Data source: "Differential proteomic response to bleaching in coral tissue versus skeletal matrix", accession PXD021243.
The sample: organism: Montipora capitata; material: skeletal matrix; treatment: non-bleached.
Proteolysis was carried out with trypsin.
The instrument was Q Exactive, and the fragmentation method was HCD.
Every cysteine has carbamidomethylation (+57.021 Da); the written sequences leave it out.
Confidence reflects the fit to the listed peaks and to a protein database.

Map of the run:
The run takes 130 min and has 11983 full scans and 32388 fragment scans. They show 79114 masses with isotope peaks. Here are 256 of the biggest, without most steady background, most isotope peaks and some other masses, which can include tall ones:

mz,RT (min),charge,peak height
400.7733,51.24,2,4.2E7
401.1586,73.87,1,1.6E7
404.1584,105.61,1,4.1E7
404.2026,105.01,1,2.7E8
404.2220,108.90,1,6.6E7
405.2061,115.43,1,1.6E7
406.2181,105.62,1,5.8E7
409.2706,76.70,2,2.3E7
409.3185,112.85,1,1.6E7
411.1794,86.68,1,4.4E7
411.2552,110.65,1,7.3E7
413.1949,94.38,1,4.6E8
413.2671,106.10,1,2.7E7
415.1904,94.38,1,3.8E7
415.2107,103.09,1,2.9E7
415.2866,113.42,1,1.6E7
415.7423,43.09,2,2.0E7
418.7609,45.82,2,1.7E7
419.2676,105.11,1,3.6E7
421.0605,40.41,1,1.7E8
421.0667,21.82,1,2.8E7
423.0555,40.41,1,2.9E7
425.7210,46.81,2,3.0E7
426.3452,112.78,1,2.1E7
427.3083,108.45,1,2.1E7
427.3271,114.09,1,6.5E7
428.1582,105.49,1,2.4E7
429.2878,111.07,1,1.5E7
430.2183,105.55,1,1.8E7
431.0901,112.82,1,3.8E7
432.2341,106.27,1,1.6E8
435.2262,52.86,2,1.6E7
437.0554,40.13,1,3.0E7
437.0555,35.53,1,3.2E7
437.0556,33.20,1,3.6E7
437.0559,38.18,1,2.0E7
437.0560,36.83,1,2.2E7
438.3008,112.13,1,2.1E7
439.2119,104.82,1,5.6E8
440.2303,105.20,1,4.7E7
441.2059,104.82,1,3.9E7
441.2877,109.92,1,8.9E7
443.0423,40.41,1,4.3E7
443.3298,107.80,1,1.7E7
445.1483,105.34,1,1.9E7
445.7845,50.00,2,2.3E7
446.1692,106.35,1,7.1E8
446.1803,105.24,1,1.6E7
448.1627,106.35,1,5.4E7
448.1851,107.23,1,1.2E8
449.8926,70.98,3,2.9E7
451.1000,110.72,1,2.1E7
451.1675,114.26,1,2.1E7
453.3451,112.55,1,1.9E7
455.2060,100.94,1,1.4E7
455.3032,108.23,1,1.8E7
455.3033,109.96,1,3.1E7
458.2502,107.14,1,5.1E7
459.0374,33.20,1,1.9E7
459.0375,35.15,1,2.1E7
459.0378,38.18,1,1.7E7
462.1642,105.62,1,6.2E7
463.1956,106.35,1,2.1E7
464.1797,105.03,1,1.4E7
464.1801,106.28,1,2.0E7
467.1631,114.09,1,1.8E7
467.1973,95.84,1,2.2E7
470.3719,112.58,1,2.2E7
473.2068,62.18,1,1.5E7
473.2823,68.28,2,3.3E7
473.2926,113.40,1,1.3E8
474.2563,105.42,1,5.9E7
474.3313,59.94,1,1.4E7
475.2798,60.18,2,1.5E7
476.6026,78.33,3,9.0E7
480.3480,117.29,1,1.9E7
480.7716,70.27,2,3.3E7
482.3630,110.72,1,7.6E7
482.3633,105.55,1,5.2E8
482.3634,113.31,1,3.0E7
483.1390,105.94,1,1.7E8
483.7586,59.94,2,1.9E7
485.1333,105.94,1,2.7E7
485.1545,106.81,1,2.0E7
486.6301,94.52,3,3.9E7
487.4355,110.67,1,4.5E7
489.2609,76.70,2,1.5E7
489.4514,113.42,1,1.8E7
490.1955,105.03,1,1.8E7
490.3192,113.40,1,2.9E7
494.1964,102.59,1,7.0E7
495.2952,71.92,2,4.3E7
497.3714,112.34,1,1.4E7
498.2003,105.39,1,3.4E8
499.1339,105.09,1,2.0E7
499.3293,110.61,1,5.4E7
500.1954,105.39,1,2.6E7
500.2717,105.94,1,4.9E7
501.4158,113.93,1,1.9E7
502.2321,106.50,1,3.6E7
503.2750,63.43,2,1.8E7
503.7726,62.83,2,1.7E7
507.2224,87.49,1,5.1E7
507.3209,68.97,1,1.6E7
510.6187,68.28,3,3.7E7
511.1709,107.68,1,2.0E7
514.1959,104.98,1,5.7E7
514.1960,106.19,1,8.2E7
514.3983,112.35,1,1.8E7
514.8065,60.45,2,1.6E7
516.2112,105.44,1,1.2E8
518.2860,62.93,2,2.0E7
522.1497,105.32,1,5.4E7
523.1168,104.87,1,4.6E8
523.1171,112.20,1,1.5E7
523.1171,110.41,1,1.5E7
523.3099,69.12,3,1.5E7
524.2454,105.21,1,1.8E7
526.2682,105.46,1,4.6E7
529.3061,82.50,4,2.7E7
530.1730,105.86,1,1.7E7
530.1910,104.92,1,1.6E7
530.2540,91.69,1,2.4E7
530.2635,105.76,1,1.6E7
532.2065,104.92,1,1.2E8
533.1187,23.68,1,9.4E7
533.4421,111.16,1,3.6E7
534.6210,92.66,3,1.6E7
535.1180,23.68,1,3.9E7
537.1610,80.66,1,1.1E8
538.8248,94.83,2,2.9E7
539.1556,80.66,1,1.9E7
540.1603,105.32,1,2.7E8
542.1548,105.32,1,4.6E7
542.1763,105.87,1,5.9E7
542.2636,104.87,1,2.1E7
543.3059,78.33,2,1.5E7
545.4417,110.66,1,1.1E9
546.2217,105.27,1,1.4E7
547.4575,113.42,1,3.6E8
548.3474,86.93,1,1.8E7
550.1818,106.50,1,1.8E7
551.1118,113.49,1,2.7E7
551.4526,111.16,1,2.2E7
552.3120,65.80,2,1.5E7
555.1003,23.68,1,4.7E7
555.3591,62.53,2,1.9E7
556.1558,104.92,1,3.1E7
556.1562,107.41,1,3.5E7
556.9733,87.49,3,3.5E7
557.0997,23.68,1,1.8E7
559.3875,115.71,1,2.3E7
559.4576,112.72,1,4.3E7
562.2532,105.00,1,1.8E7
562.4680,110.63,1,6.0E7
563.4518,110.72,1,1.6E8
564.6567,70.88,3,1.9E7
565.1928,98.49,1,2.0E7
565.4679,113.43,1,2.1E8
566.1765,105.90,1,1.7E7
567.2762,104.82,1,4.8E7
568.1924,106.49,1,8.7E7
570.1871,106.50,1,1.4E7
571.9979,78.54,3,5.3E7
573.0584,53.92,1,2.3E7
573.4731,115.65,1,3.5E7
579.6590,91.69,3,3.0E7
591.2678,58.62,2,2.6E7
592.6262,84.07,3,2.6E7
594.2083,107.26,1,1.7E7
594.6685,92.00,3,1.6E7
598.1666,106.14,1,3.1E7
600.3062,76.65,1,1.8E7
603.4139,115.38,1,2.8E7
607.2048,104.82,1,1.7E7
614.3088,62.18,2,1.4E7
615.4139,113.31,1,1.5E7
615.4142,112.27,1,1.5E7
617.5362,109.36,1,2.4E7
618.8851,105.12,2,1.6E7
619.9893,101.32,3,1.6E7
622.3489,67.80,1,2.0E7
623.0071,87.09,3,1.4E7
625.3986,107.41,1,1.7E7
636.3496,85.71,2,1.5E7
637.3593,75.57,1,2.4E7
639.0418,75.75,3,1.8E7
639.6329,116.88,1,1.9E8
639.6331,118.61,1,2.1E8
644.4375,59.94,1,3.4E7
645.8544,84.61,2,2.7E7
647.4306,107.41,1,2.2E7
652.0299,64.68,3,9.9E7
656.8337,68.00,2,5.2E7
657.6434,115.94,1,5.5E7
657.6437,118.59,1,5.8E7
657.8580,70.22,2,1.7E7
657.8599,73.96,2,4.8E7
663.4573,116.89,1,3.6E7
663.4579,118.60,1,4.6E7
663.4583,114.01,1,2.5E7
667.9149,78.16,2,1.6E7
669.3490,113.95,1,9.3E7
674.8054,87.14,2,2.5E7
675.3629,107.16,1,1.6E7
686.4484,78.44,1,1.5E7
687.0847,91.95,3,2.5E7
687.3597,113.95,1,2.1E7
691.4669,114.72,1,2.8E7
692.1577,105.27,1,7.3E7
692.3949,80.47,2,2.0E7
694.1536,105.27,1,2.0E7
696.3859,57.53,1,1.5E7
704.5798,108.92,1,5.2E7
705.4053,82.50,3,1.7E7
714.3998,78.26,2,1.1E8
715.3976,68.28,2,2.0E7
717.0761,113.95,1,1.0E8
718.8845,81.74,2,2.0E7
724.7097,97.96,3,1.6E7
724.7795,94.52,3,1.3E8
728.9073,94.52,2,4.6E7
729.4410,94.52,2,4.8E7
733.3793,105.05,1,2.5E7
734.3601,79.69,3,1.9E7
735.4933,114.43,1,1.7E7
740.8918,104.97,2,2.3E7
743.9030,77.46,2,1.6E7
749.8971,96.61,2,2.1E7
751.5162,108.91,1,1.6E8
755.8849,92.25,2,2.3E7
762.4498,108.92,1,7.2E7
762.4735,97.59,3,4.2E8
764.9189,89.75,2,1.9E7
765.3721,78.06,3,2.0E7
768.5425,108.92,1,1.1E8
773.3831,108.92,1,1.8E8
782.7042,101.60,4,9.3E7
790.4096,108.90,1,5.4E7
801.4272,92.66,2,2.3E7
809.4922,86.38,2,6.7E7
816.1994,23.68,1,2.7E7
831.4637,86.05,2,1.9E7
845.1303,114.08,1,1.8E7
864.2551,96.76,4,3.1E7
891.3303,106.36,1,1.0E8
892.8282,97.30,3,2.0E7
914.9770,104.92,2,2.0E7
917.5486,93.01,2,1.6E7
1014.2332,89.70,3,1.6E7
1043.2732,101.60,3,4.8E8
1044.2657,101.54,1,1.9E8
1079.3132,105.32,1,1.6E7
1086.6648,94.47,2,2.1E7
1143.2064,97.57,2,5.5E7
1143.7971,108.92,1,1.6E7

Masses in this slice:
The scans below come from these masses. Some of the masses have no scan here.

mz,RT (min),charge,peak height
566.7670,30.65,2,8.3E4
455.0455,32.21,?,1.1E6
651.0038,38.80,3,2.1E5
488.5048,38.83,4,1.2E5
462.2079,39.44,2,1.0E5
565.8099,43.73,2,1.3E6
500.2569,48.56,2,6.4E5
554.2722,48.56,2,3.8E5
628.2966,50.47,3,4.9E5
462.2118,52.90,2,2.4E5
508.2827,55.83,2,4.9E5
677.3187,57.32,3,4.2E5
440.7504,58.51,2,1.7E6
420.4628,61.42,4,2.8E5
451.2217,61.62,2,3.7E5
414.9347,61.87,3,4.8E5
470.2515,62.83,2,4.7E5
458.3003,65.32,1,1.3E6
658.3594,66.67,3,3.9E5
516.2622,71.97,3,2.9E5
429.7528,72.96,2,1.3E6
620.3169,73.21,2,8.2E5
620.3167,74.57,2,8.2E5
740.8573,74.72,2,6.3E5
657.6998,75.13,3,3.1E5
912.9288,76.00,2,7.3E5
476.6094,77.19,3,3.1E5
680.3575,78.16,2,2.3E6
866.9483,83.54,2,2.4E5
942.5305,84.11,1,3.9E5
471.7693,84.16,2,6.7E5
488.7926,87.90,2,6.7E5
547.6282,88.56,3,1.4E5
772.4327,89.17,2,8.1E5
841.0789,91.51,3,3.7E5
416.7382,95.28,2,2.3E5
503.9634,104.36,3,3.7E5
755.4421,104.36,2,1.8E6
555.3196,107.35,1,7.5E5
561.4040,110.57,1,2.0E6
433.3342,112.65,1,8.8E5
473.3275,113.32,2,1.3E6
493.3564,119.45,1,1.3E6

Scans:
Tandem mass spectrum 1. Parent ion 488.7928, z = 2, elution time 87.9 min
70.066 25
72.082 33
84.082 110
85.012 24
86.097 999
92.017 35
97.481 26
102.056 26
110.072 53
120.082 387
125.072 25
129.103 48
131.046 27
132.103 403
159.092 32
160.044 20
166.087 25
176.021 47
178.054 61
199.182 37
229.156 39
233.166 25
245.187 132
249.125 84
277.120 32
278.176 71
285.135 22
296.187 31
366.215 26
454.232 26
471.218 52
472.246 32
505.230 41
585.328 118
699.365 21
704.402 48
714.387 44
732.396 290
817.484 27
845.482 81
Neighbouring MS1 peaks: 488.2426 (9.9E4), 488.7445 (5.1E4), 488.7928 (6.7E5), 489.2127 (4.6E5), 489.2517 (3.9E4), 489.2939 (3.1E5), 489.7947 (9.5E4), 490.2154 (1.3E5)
Peak assignments: 86.097 = immonium L/I, 132.103 = y1+, 120.082 = immonium F, 732.396 = b6+, 245.187 = y2+, 585.328 = b5+, 84.082 = immonium K-NH3, 845.482 = b7+, 704.402 = a6+, 714.387 = b6-H2O+, 505.230 = internal-EDLF, 72.082 = immonium V, 472.246 = b4+, 817.484 = a7+, 454.232 = b4-H2O+, 102.056 = immonium E
Sequence: KVEDLFLL
Estimated probability: 95%
Could also be: none found

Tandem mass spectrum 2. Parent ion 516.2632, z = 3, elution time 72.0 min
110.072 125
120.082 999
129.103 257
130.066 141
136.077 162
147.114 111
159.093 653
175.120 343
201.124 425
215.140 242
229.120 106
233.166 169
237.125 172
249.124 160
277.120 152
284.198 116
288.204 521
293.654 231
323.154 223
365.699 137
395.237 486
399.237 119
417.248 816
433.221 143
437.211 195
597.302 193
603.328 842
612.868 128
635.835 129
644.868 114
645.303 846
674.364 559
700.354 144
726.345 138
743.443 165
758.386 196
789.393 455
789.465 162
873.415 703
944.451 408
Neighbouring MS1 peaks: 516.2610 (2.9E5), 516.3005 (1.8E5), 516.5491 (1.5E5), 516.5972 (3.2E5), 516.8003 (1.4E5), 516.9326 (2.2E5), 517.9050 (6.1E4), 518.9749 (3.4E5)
Peak assignments: 120.082 = immonium F, 645.303 = b5+, 603.328 = y4+, 417.248 = y3+, 873.415 = b7+, 159.093 = immonium W, 674.364 = y5+, 288.204 = y2+, 789.393 = y6+, 201.124 = internal-DI-CO, 944.451 = b8+, 175.120 = y1+, 293.654 = y4-NH3++, 323.154 = b5++, 758.386 = b6+, 437.211 = b7++, 249.124 = a2+, 277.120 = b2+, 700.354 = y11++, 433.221 = b3+, 635.835 = y10++, 399.237 = y3-H2O+, 229.120 = internal-DI
Sequence: FERPDIDAWELR
Estimated probability: 99%
Could also be: none found

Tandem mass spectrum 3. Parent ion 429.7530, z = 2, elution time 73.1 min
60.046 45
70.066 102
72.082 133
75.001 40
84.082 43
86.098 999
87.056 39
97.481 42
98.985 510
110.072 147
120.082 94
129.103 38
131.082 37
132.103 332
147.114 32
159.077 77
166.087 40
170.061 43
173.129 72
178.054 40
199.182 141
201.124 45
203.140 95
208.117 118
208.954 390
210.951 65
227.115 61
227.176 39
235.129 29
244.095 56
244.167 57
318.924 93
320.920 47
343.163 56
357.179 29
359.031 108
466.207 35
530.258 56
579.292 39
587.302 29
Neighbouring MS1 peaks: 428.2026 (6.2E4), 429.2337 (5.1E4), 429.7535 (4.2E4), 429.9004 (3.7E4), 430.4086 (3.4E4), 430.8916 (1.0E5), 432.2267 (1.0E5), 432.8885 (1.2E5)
Peak assignments: no assignments
Sequence: no confident match

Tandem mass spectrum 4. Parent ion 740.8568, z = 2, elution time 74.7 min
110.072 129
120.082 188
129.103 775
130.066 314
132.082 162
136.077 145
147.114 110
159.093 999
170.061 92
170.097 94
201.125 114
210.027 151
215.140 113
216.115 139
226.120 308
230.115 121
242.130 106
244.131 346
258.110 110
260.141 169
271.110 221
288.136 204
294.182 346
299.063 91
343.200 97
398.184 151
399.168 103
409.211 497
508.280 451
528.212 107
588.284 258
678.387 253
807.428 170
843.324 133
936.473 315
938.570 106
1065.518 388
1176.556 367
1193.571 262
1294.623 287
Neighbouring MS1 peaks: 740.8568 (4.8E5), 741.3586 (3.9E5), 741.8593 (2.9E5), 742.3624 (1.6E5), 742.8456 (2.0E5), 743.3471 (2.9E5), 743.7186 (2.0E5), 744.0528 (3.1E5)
Peak assignments: 159.093 = immonium W, 409.211 = y3+, 508.280 = y4+, 1065.518 = y9+, 1176.556 = y10-NH3+, 244.131 = internal-DK, 294.182 = y2+, 936.473 = y8+, 1294.623 = y11+, 1193.571 = y10+, 588.284 = y10-H2O++, 678.387 = y6+, 288.136 = b2+, 120.082 = immonium F, 807.428 = y7+, 260.141 = a2+, 398.184 = b3-H2O+, 843.324 = b7-NH3+, 230.115 = internal-TQ, 258.110 = internal-QE, 528.212 = b4-NH3+, 399.168 = b3-NH3+, 343.200 = internal-VDK
Sequence: WTQEEEGIVDKF
Estimated probability: 99%
Could also be: none found

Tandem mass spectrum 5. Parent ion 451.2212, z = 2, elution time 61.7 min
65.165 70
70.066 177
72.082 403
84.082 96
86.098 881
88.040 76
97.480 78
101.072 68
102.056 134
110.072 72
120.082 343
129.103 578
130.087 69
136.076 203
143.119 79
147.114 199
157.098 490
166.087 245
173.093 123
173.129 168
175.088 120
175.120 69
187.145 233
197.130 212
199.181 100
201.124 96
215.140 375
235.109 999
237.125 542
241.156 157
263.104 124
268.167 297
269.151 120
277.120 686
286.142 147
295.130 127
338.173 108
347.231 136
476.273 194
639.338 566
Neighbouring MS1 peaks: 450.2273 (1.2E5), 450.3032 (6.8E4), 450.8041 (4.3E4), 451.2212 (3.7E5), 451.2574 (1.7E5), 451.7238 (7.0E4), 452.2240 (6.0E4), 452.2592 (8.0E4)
Peak assignments: 235.109 = a2+, 86.098 = immonium L/I, 129.103 = y1-H2O+, 639.338 = y5+, 120.082 = immonium F, 136.076 = immonium Y, 147.114 = y1+, 476.273 = y4+, 347.231 = y3+, 102.056 = immonium E, 263.104 = b2+, 84.082 = immonium K-NH3, 88.040 = a1+, 130.087 = y1-NH3+
Sequence: DFYESLK
Estimated probability: 95%
Could also be: none found

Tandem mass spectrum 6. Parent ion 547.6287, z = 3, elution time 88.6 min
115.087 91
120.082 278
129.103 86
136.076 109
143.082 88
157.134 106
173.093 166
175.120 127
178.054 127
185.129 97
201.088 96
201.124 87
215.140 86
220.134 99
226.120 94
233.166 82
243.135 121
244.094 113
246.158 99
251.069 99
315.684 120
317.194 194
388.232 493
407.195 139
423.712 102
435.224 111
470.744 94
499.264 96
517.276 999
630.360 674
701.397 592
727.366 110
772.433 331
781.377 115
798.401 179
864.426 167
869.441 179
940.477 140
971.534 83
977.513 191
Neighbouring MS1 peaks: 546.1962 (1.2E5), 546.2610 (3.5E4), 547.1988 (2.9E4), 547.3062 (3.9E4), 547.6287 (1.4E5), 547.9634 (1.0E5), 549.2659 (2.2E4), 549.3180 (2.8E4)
Peak assignments: 517.276 = y5+, 630.360 = y6+, 701.397 = y7+, 388.232 = y4+, 772.433 = y8+, 317.194 = y3+, 869.441 = b9+, 798.401 = b8+, 173.093 = a2+, 940.477 = b10+, 175.120 = y1+, 243.135 = internal-EL, 315.684 = y6++, 781.377 = b8-NH3+, 244.094 = internal-EN, 727.366 = b7+, 157.134 = internal-AI-CO, 246.158 = y2+, 185.129 = internal-AI, 499.264 = y5-H2O+, 201.088 = b2+, 115.087 = internal-AA-CO, 143.082 = internal-AA, 215.140 = internal-EL-CO, 971.534 = y11+
Sequence: AENELLGAAAAIEAAAR
Estimated probability: 99%
Could also be: none found

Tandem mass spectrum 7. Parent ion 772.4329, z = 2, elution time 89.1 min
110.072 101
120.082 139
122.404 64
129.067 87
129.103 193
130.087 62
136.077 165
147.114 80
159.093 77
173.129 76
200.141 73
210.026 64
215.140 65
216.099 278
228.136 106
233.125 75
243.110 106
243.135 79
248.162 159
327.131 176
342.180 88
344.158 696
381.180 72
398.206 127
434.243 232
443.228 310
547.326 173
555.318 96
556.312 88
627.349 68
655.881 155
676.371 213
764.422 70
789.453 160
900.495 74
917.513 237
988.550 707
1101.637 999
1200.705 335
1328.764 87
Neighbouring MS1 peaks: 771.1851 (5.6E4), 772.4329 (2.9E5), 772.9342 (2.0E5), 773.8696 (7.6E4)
Peak assignments: 1101.637 = y9+, 988.550 = y8+, 344.158 = b3+, 1200.705 = y10+, 443.228 = b4+, 216.099 = b2+, 917.513 = y7+, 434.243 = y3+, 676.371 = y5+, 129.103 = y1-H2O+, 327.131 = b3-NH3+, 547.326 = y4+, 789.453 = y6+, 248.162 = y2+, 655.881 = y11-H2O++, 228.136 = internal-QV, 243.110 = internal-NQ, 556.312 = b5+, 342.180 = internal-NQV, 1328.764 = y11+, 147.114 = y1+, 243.135 = internal-IE, 159.093 = immonium W, 900.495 = y7-NH3+, 200.141 = internal-QV-CO, 627.349 = b6+, 215.140 = internal-IE-CO, 130.087 = y1-NH3+
Sequence: TNQVLAQIELWTK
Estimated probability: 99%
Could also be: none found

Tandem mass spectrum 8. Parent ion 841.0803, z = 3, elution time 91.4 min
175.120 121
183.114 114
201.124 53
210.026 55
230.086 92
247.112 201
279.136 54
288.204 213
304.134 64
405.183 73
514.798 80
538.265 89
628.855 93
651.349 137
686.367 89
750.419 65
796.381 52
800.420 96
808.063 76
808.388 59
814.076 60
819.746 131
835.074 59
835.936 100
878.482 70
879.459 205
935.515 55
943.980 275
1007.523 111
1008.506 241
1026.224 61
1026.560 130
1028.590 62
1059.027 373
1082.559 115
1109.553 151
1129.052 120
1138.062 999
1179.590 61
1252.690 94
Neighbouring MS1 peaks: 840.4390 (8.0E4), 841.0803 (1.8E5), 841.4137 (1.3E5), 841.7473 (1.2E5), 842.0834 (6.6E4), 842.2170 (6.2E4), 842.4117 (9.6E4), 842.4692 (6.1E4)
Peak assignments: 1138.062 = y20++, 1059.027 = y18++, 943.980 = y16++, 1008.506 = y17++, 879.459 = y15++, 247.112 = b2+, 1109.553 = y19++, 819.746 = prec-CH4SO+++, 175.120 = y1+, 1129.052 = y20-H2O++, 183.114 = b2-CH4SO+, 835.936 = y14++, 800.420 = y13++, 628.855 = y10++, 686.367 = y11++, 514.798 = y8++, 405.183 = b4+, 304.134 = b3+, 1028.590 = y8+, 835.074 = prec-H2O+++
Sequence: VM[+15.9949]GTTEESAIDDLDEILNIRDR
Estimated probability: 99%
Could also be: none found

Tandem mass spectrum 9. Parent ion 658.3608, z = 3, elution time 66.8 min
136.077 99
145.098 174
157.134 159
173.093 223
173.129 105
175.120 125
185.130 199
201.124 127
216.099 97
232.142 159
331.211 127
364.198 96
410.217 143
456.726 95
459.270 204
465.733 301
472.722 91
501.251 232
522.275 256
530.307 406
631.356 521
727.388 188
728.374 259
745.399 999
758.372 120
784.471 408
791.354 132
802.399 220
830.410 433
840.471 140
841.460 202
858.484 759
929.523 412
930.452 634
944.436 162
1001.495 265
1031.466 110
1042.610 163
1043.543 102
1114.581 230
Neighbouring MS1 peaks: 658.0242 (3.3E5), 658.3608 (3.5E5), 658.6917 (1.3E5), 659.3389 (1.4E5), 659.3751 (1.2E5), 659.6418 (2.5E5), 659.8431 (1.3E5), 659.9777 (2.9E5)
Peak assignments: 745.399 = y7+, 858.484 = y8+, 930.452 = b9+, 631.356 = y6+, 929.523 = y9+, 530.307 = y5+, 465.733 = b9++, 728.374 = y7-NH3+, 522.275 = b10++, 1114.581 = b11+, 173.093 = b2+, 802.399 = b8+, 459.270 = y4+, 841.460 = y8-NH3+, 185.130 = internal-LA, 727.388 = y7-H2O+, 145.098 = a2+, 1042.610 = y10+, 157.134 = internal-LA-CO, 232.142 = y2+, 840.471 = y8-H2O+, 331.211 = y3+, 175.120 = y1+, 1043.543 = b10+, 216.099 = internal-NT, 364.198 = y7-H2O++, 456.726 = b9-H2O++
Sequence: ATDGKTDLQLALNTAQVGR picked at isotope +1
Estimated probability: 99%
Could also be: none found

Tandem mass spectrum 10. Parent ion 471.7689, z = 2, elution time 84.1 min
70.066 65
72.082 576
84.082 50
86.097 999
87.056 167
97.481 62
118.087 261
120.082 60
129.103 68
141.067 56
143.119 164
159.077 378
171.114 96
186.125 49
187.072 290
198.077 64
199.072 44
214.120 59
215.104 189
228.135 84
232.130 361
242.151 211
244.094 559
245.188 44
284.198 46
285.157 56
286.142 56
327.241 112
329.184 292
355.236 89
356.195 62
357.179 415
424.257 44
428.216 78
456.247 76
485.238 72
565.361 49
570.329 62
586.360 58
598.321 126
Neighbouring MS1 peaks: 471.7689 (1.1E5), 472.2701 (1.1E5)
Peak assignments: 86.097 = immonium L/I, 72.082 = immonium V, 244.094 = b3+, 357.179 = b4+, 159.077 = a2+, 232.130 = y2+, 329.184 = a4+, 187.072 = b2+, 118.087 = y1+, 242.151 = internal-AGI, 215.104 = y2-NH3+, 87.056 = immonium N, 143.119 = internal-GI-CO, 598.321 = b7+, 171.114 = internal-GI, 355.236 = internal-AGII, 228.135 = internal-LN, 456.247 = y5-NH3+, 570.329 = a7+, 356.195 = internal-AGLN, 214.120 = y2-H2O+, 586.360 = y6+, 285.157 = internal-GLN, 284.198 = internal-GII
Sequence: DAGIIAGLNV
Estimated probability: 99%
Could also be: none found

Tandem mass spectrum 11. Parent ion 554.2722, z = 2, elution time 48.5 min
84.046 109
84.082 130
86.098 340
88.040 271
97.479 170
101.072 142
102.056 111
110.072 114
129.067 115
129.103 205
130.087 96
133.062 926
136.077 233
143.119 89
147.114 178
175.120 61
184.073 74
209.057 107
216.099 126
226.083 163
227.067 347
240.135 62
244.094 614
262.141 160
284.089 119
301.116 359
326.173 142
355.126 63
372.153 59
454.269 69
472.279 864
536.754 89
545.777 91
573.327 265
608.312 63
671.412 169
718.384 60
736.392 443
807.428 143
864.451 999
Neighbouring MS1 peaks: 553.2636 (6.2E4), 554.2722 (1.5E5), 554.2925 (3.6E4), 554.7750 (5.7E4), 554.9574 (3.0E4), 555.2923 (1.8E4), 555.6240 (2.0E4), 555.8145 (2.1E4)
Peak assignments: 864.451 = y8+, 472.279 = y4+, 244.094 = b2+, 736.392 = y6+, 301.116 = b3+, 227.067 = b2-NH3+, 86.098 = immonium L/I, 88.040 = a1+, 573.327 = y5+, 136.077 = immonium Y, 129.103 = y1-H2O+, 147.114 = y1+, 226.083 = b2-H2O+, 262.141 = y2+, 807.428 = y7+, 101.072 = immonium Q, 326.173 = internal-PLD, 84.082 = immonium K-NH3, 216.099 = a2+, 284.089 = b3-NH3+, 129.067 = internal-GA, 84.046 = immonium Q-NH3, 130.087 = y1-NH3+, 454.269 = y4-H2O+, 355.126 = b4-NH3+, 718.384 = y6-H2O+, 372.153 = b4+
Sequence: DQGAYTPLDK
Estimated probability: 99%
Could also be: none found

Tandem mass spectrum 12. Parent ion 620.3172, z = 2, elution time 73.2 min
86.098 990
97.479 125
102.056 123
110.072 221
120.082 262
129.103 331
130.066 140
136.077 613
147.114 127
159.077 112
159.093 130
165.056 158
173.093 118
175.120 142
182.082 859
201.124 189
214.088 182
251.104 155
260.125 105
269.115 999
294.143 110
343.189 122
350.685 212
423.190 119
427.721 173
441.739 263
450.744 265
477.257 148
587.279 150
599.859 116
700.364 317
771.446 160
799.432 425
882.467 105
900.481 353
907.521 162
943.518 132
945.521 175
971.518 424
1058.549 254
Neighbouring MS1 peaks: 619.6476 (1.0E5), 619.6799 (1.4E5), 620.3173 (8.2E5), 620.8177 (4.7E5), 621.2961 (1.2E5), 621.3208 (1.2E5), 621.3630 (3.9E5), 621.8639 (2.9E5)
Peak assignments: 269.115 = y2+, 86.098 = immonium L/I, 182.082 = y1+, 136.077 = immonium Y, 799.432 = b6+, 971.518 = b8+, 900.481 = b7+, 700.364 = b5+, 450.744 = b7++, 441.739 = b7-H2O++, 1058.549 = b9+, 350.685 = b5++, 201.124 = internal-VT, 907.521 = b8-CH4SO+, 251.104 = y2-H2O+, 587.279 = b4+, 477.257 = b8-H2O++, 943.518 = a8+, 159.093 = immonium W, 343.189 = b2+, 423.190 = y4-H2O+, 173.093 = internal-TA, 159.077 = internal-AS, 882.467 = b7-H2O+, 260.125 = internal-TAS
Sequence: RWPM[+15.9949]LVTASY
Estimated probability: 98%
Could also be: none found

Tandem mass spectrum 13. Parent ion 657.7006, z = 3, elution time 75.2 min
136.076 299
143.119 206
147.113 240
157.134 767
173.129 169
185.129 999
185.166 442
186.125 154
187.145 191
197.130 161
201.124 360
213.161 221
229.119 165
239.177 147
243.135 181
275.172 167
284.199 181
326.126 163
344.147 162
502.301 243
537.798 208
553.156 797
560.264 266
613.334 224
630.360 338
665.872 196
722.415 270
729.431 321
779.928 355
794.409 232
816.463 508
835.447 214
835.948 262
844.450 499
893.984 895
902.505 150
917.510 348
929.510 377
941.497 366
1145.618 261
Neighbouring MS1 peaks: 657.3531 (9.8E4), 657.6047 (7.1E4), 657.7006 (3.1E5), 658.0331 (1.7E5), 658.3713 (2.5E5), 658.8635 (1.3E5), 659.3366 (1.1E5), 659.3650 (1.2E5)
Peak assignments: 185.129 = b2+, 893.984 = y16++, 157.134 = a2+, 816.463 = y7+, 844.450 = y15++, 929.510 = y17++, 941.497 = b9+, 201.124 = internal-VE-CO, 779.928 = y14++, 917.510 = y8+, 630.360 = y5+, 729.431 = y6+, 722.415 = y13++, 835.948 = y15-H2O++ iso1, 1145.618 = y10+, 502.301 = y4+, 147.113 = y1+, 613.334 = y5-NH3+, 835.447 = y15-H2O++, 665.872 = y12++, 284.199 = b3+, 275.172 = y2+, 229.119 = internal-VE, 344.147 = internal-VED, 186.125 = internal-GK
Sequence: LAVEDLGKDLTSVQNLQK
Estimated probability: 99%
Could also be: none found

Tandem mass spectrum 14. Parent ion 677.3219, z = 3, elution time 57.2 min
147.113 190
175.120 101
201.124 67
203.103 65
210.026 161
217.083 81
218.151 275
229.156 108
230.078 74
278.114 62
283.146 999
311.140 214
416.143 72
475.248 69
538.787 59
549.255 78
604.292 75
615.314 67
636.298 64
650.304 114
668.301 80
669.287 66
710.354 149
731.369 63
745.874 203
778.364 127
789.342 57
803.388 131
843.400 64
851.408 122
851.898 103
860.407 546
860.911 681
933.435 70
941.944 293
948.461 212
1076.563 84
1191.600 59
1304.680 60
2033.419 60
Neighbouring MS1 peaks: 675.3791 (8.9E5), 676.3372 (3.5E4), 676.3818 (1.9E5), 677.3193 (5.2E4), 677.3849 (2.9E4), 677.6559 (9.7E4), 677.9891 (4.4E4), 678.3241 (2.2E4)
Peak assignments: 283.146 = a2+, 860.911 = y16++ iso1, 860.407 = y16++, 941.944 = y17++, 218.151 = y2+, 311.140 = b2+, 948.461 = y9+, 745.874 = y14++, 147.113 = y1+, 710.354 = y13++, 803.388 = y15++, 778.364 = y7+, 851.408 = y16-H2O++, 650.304 = y6+, 851.898 = y16-NH3++, 1076.563 = y10+, 217.083 = internal-SE, 549.255 = y5+, 230.078 = internal-ND, 416.143 = internal-NDAD, 933.435 = y17-NH3++, 201.124 = y2-NH3+, 278.114 = internal-YN, 1304.680 = y12+, 1191.600 = y11+, 538.787 = y10++
Sequence: FYNDADLDKGIQTSEDAK
Estimated probability: 99%
Could also be: none found

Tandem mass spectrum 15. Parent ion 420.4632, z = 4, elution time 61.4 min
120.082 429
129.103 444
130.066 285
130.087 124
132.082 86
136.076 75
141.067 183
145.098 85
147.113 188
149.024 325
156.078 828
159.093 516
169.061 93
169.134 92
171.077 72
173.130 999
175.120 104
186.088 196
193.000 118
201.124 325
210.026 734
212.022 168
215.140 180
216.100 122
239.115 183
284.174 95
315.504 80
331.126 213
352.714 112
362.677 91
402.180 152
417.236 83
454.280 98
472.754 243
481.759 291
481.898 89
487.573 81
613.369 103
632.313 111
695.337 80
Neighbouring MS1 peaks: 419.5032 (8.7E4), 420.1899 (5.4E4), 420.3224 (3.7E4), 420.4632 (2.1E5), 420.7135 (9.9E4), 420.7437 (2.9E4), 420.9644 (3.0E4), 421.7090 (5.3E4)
Peak assignments: 173.130 = a2+, 156.078 = y1+, 159.093 = immonium W, 201.124 = b2+, 481.759 = y8++, 472.754 = y8-H2O++, 331.126 = internal-TND, 215.140 = internal-LT, 216.100 = internal-TN, 352.714 = y6++, 632.313 = y10++, 454.280 = y4+, 284.174 = y2+, 417.236 = y7++
Sequence: SLTNDWEEHLAVKH
Estimated probability: 99%
Could also be: none found

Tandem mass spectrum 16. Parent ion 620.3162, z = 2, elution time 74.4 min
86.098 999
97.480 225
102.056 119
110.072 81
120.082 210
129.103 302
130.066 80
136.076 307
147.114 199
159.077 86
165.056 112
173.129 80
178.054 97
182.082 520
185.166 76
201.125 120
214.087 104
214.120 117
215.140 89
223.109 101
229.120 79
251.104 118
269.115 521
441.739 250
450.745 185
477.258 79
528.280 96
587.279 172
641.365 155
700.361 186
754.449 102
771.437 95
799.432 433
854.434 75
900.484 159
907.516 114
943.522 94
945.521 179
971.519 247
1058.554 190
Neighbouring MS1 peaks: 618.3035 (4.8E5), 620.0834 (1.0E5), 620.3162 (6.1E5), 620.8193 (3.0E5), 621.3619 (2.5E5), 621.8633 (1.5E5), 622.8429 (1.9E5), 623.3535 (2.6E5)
The same precursor as scan 12. Shared peaks include that scan's b5+, b6+, b7+, b7++, b8+, b9+, y1+ and y2+.
Peak assignments: 86.098 = immonium L/I, 269.115 = y2+, 182.082 = y1+, 799.432 = b6+, 136.076 = immonium Y, 441.739 = b7-H2O++, 971.519 = b8+, 1058.554 = b9+, 700.361 = b5+, 450.745 = b7++, 587.279 = b4+, 900.484 = b7+, 201.125 = internal-VT, 251.104 = y2-H2O+, 907.516 = b8-CH4SO+, 771.437 = a6+, 943.522 = a8+, 159.077 = internal-AS, 173.129 = internal-VT-CO, 477.258 = b8-H2O++
Sequence: RWPM[+15.9949]LVTASY
Estimated probability: 95%
Could also be: none found

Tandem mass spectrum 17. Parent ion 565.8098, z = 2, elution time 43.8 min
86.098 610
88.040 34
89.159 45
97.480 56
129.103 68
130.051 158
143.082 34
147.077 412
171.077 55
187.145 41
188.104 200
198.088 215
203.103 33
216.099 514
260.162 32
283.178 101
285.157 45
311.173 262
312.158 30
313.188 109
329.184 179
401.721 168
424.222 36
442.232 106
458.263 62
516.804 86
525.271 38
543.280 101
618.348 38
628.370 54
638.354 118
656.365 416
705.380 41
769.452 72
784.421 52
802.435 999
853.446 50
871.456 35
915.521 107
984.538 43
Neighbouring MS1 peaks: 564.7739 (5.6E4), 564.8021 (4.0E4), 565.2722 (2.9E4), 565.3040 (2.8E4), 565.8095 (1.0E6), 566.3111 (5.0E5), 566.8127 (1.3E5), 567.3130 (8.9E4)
Peak assignments: 802.435 = y7+, 86.098 = immonium L/I, 216.099 = b2+, 656.365 = internal-PSKETI, 147.077 = y1+, 311.173 = b3-H2O+, 198.088 = b2-H2O+, 188.104 = a2+, 329.184 = b3+, 401.721 = y7++, 130.051 = y1-NH3+, 313.188 = internal-PSK, 915.521 = y8+, 442.232 = internal-PSKE, 543.280 = internal-PSKET, 458.263 = y8++, 784.421 = y7-H2O+, 853.446 = b8-H2O+, 984.538 = b9+, 705.380 = y6+, 618.348 = y5+, 871.456 = b8+, 260.162 = y2+, 312.158 = b3-NH3+
Sequence: NTLPSKETIQ
Estimated probability: 99%
Could also be: none found

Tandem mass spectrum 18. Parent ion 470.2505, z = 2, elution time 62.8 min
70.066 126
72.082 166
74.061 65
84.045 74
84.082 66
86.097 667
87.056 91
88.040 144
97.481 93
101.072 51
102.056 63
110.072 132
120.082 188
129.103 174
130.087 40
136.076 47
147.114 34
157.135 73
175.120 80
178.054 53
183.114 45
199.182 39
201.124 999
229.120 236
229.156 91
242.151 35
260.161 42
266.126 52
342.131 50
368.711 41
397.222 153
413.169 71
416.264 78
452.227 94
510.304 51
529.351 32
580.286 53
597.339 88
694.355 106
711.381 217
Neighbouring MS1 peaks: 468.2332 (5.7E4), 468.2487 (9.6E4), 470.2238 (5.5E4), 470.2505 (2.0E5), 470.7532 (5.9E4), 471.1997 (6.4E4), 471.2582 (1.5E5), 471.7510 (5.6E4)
Peak assignments: 201.124 = a2+, 86.097 = immonium L/I, 229.120 = b2+, 711.381 = y6+, 397.222 = y3+, 88.040 = a1+, 110.072 = immonium H, 694.355 = y6-NH3+, 452.227 = internal-NSLH, 87.056 = immonium N, 597.339 = y5+, 84.045 = immonium Q-NH3, 413.169 = b4-NH3+, 266.126 = internal-HQ, 510.304 = y4+, 101.072 = immonium Q, 260.161 = y2+, 242.151 = y2-H2O+
Sequence: DLNSLHQL
Estimated probability: 99%
Could also be: none found

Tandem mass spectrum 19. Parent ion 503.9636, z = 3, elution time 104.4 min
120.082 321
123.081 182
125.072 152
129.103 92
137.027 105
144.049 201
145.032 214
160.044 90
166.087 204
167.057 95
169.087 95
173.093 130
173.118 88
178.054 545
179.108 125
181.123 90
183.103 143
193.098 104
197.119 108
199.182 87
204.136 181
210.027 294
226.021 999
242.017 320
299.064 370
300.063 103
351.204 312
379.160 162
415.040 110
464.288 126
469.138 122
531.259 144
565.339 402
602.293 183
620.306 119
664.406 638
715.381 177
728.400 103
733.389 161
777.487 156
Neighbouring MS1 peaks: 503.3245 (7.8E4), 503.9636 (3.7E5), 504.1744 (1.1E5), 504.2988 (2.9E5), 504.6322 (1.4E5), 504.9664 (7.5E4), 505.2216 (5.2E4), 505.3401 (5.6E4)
Peak assignments: 664.406 = y6+, 565.339 = y5+, 120.082 = immonium F, 351.204 = y3+, 602.293 = b7-H2O+, 204.136 = y2+, 715.381 = b8-H2O+, 733.389 = b8+, 777.487 = y7+, 531.259 = b6-H2O+, 173.093 = b2+, 464.288 = y4+, 620.306 = b7+, 129.103 = y1-H2O+
Sequence: ATGYGVALLVTLFGK
Estimated probability: 99%
Could also be: none found

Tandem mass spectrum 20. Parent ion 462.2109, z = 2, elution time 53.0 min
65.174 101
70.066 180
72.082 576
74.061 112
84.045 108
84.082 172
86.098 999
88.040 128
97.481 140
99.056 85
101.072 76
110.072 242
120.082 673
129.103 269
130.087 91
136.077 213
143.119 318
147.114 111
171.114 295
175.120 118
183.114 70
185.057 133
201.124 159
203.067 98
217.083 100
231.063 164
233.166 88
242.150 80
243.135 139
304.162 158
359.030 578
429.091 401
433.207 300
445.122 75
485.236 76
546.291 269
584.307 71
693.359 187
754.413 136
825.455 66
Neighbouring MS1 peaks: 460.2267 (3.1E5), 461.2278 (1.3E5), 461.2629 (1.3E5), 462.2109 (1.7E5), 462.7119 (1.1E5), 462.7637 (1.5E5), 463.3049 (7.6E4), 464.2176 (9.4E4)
Peak assignments: 86.098 = immonium L/I, 120.082 = immonium F, 433.207 = y3+, 546.291 = y4+, 693.359 = y5+, 231.063 = b2+, 304.162 = y2+, 88.040 = a1+, 175.120 = y1+, 84.045 = immonium E-H2O, 203.067 = a2+
Sequence: DDFIEER
Estimated probability: 99%
Could also be: none found

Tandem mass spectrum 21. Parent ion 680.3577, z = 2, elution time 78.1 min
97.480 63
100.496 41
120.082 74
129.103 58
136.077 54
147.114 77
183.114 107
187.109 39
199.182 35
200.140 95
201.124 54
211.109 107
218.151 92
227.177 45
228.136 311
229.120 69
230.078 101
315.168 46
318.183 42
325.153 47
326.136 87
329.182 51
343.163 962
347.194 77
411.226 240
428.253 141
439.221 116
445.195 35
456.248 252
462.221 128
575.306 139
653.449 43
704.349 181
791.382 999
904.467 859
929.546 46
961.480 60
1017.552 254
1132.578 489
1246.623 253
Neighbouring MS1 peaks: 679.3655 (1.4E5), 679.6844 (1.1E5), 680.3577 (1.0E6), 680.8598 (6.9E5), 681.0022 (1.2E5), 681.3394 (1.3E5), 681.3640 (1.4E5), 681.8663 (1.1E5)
Peak assignments: 791.382 = y7+, 343.163 = b3+, 904.467 = y8+, 1132.578 = y10+, 228.136 = b2+, 1017.552 = y9+, 1246.623 = y11+, 456.248 = b4+, 704.349 = y6+, 428.253 = a4+, 575.306 = y5+, 462.221 = y4+, 439.221 = b4-NH3+, 183.114 = internal-LS-H2O, 211.109 = b2-NH3+, 230.078 = internal-ND, 200.140 = a2+, 326.136 = b3-NH3+, 147.114 = y1+, 347.194 = y3+, 229.120 = internal-DL, 129.103 = y1-H2O+, 201.124 = internal-LS, 329.182 = y3-H2O+, 325.153 = b3-H2O+, 315.168 = a3+, 227.177 = internal-LL, 199.182 = internal-LL-CO, 445.195 = y4-NH3+
Sequence: INDLLSELDAEK
Estimated probability: 85%
Could also be: INDLLSELDEAK (15%)

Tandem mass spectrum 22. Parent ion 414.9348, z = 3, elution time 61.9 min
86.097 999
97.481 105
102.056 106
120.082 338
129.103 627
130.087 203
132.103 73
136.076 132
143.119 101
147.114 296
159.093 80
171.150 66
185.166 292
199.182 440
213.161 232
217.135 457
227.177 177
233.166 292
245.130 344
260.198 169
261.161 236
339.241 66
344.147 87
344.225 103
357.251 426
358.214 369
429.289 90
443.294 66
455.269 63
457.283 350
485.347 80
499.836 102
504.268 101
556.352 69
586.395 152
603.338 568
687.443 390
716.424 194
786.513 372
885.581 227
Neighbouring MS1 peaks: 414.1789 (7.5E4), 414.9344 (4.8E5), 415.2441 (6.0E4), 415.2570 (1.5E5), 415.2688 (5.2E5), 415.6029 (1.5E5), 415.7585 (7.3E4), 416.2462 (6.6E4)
Peak assignments: 86.097 = immonium L/I, 129.103 = y1-H2O+, 217.135 = a2+, 357.251 = y3+, 687.443 = y6+, 786.513 = y7+, 358.214 = b3+, 457.283 = b4+, 245.130 = b2+, 120.082 = immonium F, 147.114 = y1+, 233.166 = internal-FI-CO, 185.166 = internal-IV-CO, 261.161 = internal-FI, 213.161 = internal-IV, 885.581 = y8+, 130.087 = y1-NH3+, 260.198 = y2+, 586.395 = y5+, 344.225 = y6++, 499.836 = y9++, 429.289 = a4+, 485.347 = y4+, 556.352 = b5+, 443.294 = y8++, 339.241 = y3-H2O+
Sequence: PFIVVTTKPLK
Estimated probability: 99%
Could also be: none found

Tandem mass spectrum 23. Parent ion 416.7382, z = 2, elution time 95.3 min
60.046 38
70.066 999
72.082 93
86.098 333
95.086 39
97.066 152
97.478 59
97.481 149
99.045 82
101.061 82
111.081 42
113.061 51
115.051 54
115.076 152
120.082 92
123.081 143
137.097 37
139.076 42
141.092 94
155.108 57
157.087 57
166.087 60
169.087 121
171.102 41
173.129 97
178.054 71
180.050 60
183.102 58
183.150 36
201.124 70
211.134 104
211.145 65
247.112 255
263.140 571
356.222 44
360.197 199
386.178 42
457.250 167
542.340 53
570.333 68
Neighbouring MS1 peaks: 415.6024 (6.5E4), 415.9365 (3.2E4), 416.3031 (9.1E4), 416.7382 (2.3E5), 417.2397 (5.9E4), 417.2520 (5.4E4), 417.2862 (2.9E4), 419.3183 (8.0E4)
Peak assignments: 70.066 = immonium P, 263.140 = y2+, 86.098 = immonium L/I, 247.112 = b2+, 360.197 = b3+, 457.250 = b4+, 72.082 = immonium V, 120.082 = immonium F, 570.333 = b5+, 211.145 = internal-IP, 166.087 = y1+, 542.340 = a5+, 183.150 = internal-IP-CO
Sequence: VM[+15.9949]IPLPF
Estimated probability: 98%
Could also be: none found

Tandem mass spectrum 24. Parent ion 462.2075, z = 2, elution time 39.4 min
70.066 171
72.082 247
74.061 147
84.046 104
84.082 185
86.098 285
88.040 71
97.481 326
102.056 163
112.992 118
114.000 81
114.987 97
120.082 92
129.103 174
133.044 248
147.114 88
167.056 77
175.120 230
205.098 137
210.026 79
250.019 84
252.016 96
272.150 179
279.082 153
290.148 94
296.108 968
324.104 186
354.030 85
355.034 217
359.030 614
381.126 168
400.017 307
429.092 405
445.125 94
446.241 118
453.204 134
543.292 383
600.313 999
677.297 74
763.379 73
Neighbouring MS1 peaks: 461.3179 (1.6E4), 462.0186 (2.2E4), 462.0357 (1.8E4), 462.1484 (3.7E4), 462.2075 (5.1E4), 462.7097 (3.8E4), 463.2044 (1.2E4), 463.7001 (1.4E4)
Peak assignments: 600.313 = y6+, 296.108 = a2+, 543.292 = y5+, 133.044 = a1+, 72.082 = immonium V, 175.120 = y1+, 324.104 = b2+, 272.150 = y5++, 70.066 = immonium P, 381.126 = b3+, 453.204 = prec-H2O++, 446.241 = y4+, 290.148 = y2+, 763.379 = y7+, 88.040 = immonium D
Sequence: CYGPGVDR
Estimated probability: 99%
Could also be: none found

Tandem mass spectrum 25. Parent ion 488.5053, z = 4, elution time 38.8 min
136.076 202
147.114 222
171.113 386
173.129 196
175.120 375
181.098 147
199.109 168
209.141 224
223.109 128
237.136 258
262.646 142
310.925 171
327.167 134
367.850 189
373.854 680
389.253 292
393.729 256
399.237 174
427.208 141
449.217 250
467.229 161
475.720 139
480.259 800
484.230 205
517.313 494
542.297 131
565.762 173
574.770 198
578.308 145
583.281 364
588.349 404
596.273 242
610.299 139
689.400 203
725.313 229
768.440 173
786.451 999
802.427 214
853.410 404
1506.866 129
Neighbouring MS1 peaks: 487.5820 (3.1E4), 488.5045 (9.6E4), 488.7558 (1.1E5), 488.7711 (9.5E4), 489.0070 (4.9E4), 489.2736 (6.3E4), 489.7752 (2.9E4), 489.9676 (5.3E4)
Peak assignments: 786.451 = y7+, 517.313 = y4+, 853.410 = b7+, 588.349 = y5+, 171.113 = internal-PT-CO, 175.120 = y1+, 583.281 = b10++, 389.253 = y3+, 237.136 = b2+, 393.729 = y7++, 449.217 = b4-H2O+, 596.273 = b5+, 725.313 = b6+, 209.141 = a2+, 484.230 = b8++, 689.400 = y6+, 574.770 = b10-NH3++, 768.440 = y7-H2O+, 199.109 = internal-PT, 467.229 = b4+, 181.098 = internal-PT-H2O, 427.208 = b7++, 475.720 = b8-NH3++
Sequence: HVETEEKNPTPTAQTLR
Estimated probability: 99%
Could also be: none found

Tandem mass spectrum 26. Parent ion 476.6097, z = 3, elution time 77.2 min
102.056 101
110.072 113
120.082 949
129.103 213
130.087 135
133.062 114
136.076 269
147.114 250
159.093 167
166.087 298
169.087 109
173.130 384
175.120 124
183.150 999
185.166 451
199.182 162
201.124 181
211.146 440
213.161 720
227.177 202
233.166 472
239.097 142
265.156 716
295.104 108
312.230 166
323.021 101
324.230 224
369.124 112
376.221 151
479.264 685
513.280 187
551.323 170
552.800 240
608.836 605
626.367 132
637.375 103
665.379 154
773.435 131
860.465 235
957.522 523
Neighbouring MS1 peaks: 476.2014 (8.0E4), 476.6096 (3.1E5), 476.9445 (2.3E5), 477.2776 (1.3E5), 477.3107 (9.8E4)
Peak assignments: 183.150 = a2+, 120.082 = immonium F, 479.264 = y8++, 957.522 = y8+, 211.146 = b2+, 147.114 = y1+, 552.800 = y9++, 860.465 = y7+, 324.230 = b3+, 129.103 = y1-H2O+, 227.177 = internal-IL, 513.280 = y4+, 199.182 = internal-IL-CO, 376.221 = y3+, 130.087 = y1-NH3+, 626.367 = y5+, 773.435 = y6+, 110.072 = immonium H, 637.375 = b6-H2O+
Sequence: PILFPSFIHTQK
Estimated probability: 99%
Could also be: none found

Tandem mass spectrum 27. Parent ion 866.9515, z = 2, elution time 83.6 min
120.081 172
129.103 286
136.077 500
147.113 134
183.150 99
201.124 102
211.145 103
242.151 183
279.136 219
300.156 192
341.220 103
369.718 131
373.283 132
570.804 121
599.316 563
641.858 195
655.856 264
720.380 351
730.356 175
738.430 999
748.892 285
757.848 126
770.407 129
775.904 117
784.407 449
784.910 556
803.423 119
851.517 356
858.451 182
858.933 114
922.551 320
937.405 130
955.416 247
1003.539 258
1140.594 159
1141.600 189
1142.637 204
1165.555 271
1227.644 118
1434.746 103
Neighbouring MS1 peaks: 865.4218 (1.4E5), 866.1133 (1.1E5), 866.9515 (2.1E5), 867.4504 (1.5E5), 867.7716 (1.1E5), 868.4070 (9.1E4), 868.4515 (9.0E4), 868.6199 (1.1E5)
Peak assignments: 599.316 = b10++, 784.910 = b14++ iso1, 136.077 = immonium Y, 784.407 = b14++, 720.380 = b12++, 748.892 = b13++, 655.856 = b11++, 1003.539 = b8+, 300.156 = internal-GIE, 1141.600 = b9+ iso1, 730.356 = y7+, 120.081 = immonium F, 1140.594 = b9+, 570.804 = b9++, 803.423 = b6+, 1227.644 = y12+, 775.904 = b14-NH3++
Sequence: WRYPSLSIHGIEGAF
Estimated probability: 95%
Could also be: none found

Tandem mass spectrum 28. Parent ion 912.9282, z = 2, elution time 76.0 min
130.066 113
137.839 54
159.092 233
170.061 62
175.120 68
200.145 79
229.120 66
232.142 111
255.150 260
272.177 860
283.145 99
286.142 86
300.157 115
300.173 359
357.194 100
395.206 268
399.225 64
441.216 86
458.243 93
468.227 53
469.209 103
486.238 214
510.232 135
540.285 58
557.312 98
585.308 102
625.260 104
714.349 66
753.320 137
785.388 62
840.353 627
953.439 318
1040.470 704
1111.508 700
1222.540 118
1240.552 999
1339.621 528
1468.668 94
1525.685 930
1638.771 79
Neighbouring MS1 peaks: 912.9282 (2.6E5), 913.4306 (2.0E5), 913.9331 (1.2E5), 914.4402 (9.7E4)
Peak assignments: 1240.552 = y11+, 1525.685 = y14+, 272.177 = a2+, 1040.470 = y9+, 1111.508 = y10+, 840.353 = y7+, 1339.621 = y12+, 300.173 = b2+, 953.439 = y8+, 395.206 = y3+, 159.092 = immonium W, 486.238 = b4+, 753.320 = y6+, 510.232 = y4+, 1222.540 = y11-H2O+, 300.157 = internal-LGE, 232.142 = y2+, 625.260 = y5+, 585.308 = b5+, 357.194 = b3+, 557.312 = a5+, 1468.668 = y13+, 458.243 = a4+, 286.142 = internal-GEV, 1638.771 = y15+, 175.120 = y1+, 714.349 = b6+, 229.120 = internal-EV, 399.225 = internal-LGEV, 785.388 = b7+, 468.227 = b4-H2O+
Sequence: WLGEVEASLSQDDYGR
Estimated probability: 99%
Could also be: none found

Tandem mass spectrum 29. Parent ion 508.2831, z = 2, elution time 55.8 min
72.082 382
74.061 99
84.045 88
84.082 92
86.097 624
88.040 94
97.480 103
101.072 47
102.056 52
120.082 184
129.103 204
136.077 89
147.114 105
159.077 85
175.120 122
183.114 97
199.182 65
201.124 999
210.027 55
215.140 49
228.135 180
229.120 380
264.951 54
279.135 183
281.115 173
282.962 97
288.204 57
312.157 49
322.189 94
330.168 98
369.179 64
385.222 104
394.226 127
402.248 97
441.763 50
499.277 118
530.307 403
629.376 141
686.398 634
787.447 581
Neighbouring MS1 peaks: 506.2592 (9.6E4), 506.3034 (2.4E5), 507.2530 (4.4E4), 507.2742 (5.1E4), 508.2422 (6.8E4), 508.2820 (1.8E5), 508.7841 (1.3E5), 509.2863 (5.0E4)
Peak assignments: 201.124 = a2+, 686.398 = y6+, 86.097 = immonium L/I, 787.447 = y7+, 530.307 = y4+, 72.082 = immonium V, 229.120 = b2+, 228.135 = internal-VQ, 629.376 = y5+, 394.226 = y7++, 175.120 = y1+, 499.277 = prec-H2O++, 385.222 = y3-NH3+, 74.061 = immonium T, 330.168 = b3+, 402.248 = y3+, 88.040 = a1+, 84.045 = immonium Q-NH3, 159.077 = internal-TG, 369.179 = b4-H2O+, 288.204 = y2+, 441.763 = y8-H2O++, 215.140 = internal-LT, 312.157 = b3-H2O+, 101.072 = immonium Q
Sequence: DLTGVQNLR
Estimated probability: 98%
Could also be: none found

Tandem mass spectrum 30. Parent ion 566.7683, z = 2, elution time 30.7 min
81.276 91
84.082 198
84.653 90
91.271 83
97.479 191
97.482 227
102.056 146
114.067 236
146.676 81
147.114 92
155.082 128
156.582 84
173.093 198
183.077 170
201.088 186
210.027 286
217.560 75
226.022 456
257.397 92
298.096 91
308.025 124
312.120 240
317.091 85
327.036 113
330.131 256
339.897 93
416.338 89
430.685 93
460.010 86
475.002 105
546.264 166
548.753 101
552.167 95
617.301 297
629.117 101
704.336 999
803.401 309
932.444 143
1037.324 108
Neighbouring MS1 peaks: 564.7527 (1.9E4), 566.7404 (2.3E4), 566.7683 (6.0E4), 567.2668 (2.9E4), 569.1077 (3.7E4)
Peak assignments: 704.336 = y6+, 803.401 = y7+, 617.301 = y5+, 330.131 = b3+, 312.120 = b3-H2O+, 173.093 = a2+, 201.088 = b2+, 183.077 = b2-H2O+, 546.264 = y4+, 102.056 = a1+, 932.444 = y8+
Sequence: EAEVSANQER
Estimated probability: 99%
Could also be: none found

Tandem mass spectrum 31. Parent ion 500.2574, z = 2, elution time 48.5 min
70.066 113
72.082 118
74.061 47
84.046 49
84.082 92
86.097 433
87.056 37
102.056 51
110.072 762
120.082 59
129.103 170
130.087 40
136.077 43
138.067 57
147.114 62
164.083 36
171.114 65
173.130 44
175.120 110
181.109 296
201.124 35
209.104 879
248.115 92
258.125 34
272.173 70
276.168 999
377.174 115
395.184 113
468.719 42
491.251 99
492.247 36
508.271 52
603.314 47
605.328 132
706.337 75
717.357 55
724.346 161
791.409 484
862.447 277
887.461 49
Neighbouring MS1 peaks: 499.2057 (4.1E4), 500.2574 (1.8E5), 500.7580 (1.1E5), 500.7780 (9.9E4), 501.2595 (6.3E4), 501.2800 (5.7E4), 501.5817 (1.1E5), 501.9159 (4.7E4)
Peak assignments: 276.168 = y2+, 209.104 = b2+, 110.072 = immonium H, 791.409 = y6+, 86.097 = immonium L/I, 181.109 = a2+, 862.447 = y7+, 724.346 = b6+, 605.328 = y5+, 377.174 = b3-H2O+, 395.184 = b3+, 175.120 = y1+, 491.251 = prec-H2O++, 706.337 = b6-H2O+, 508.271 = b4+, 74.061 = immonium T, 492.247 = y4+, 258.125 = internal-AW
Sequence: HAWLTDTR
Estimated probability: 99%
Could also be: none found

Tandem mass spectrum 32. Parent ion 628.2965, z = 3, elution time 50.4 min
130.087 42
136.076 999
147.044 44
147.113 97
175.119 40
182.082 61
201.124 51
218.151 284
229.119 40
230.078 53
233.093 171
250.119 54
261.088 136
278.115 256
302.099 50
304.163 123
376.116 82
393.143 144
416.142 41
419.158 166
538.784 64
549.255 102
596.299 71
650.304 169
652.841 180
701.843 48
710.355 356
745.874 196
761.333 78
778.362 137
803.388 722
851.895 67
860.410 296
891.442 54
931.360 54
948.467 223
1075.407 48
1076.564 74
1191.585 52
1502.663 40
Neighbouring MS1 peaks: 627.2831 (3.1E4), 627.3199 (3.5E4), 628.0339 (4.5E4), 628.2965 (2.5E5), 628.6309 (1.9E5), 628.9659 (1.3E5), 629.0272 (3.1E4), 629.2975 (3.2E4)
Relative to scan 14, the neutral mass is about 147.08 Da lighter. Recurring here: that scan's y9+, y10+, y10++, y11+, y13++, y14++, y15++ and y16++.
Peak assignments: 136.076 = immonium Y, 803.388 = y15++, 710.355 = y13++, 860.410 = y16++, 218.151 = y2+, 278.115 = b2+, 948.467 = y9+, 745.874 = y14++, 652.841 = y12++, 650.304 = y6+, 393.143 = b3+, 778.362 = y7+, 261.088 = b2-NH3+, 549.255 = y5+, 147.113 = y1+, 376.116 = b3-NH3+, 761.333 = y7-NH3+, 1076.564 = y10+, 596.299 = y11++, 851.895 = y16-NH3++, 538.784 = y10++, 891.442 = y8+, 250.119 = a2+, 230.078 = internal-ND, 1191.585 = y11+, 201.124 = y2-NH3+, 302.099 = internal-DAD, 701.843 = y13-NH3++, 130.087 = y1-NH3+, 416.142 = internal-NDAD, 229.119 = internal-DL
Sequence: YNDADLDKGIQTSEDAK
Estimated probability: 99%
Could also be: none found

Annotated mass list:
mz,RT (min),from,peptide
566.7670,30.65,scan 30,EAEVSANQER
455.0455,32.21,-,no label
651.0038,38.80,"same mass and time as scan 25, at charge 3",HVETEEKNPTPTAQTLR
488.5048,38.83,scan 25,HVETEEKNPTPTAQTLR
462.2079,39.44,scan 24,CYGPGVDR
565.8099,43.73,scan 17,NTLPSKETIQ
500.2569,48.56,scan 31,HAWLTDTR
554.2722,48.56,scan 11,DQGAYTPLDK
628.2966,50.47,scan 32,YNDADLDKGIQTSEDAK
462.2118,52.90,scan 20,DDFIEER
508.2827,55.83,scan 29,DLTGVQNLR
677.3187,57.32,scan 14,FYNDADLDKGIQTSEDAK
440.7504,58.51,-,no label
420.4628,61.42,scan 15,SLTNDWEEHLAVKH
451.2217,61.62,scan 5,DFYESLK
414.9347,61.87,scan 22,PFIVVTTKPLK
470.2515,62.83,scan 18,DLNSLHQL
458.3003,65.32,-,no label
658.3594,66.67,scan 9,ATDGKTDLQLALNTAQVGR picked at isotope +1
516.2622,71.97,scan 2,FERPDIDAWELR
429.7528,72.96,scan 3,no label
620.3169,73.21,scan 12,RWPM[+15.9949]LVTASY
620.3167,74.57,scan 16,RWPM[+15.9949]LVTASY
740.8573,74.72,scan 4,WTQEEEGIVDKF
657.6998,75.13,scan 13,LAVEDLGKDLTSVQNLQK
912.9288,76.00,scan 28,WLGEVEASLSQDDYGR
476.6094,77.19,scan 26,PILFPSFIHTQK
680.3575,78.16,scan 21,INDLLSELDAEK
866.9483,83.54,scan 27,WRYPSLSIHGIEGAF
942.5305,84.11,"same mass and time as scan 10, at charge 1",DAGIIAGLNV
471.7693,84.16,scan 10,DAGIIAGLNV
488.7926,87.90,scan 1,KVEDLFLL
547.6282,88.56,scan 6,AENELLGAAAAIEAAAR
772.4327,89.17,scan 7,TNQVLAQIELWTK
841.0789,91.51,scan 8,VM[+15.9949]GTTEESAIDDLDEILNIRDR
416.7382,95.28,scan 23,VM[+15.9949]IPLPF
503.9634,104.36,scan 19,ATGYGVALLVTLFGK
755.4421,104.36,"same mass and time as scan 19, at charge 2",ATGYGVALLVTLFGK
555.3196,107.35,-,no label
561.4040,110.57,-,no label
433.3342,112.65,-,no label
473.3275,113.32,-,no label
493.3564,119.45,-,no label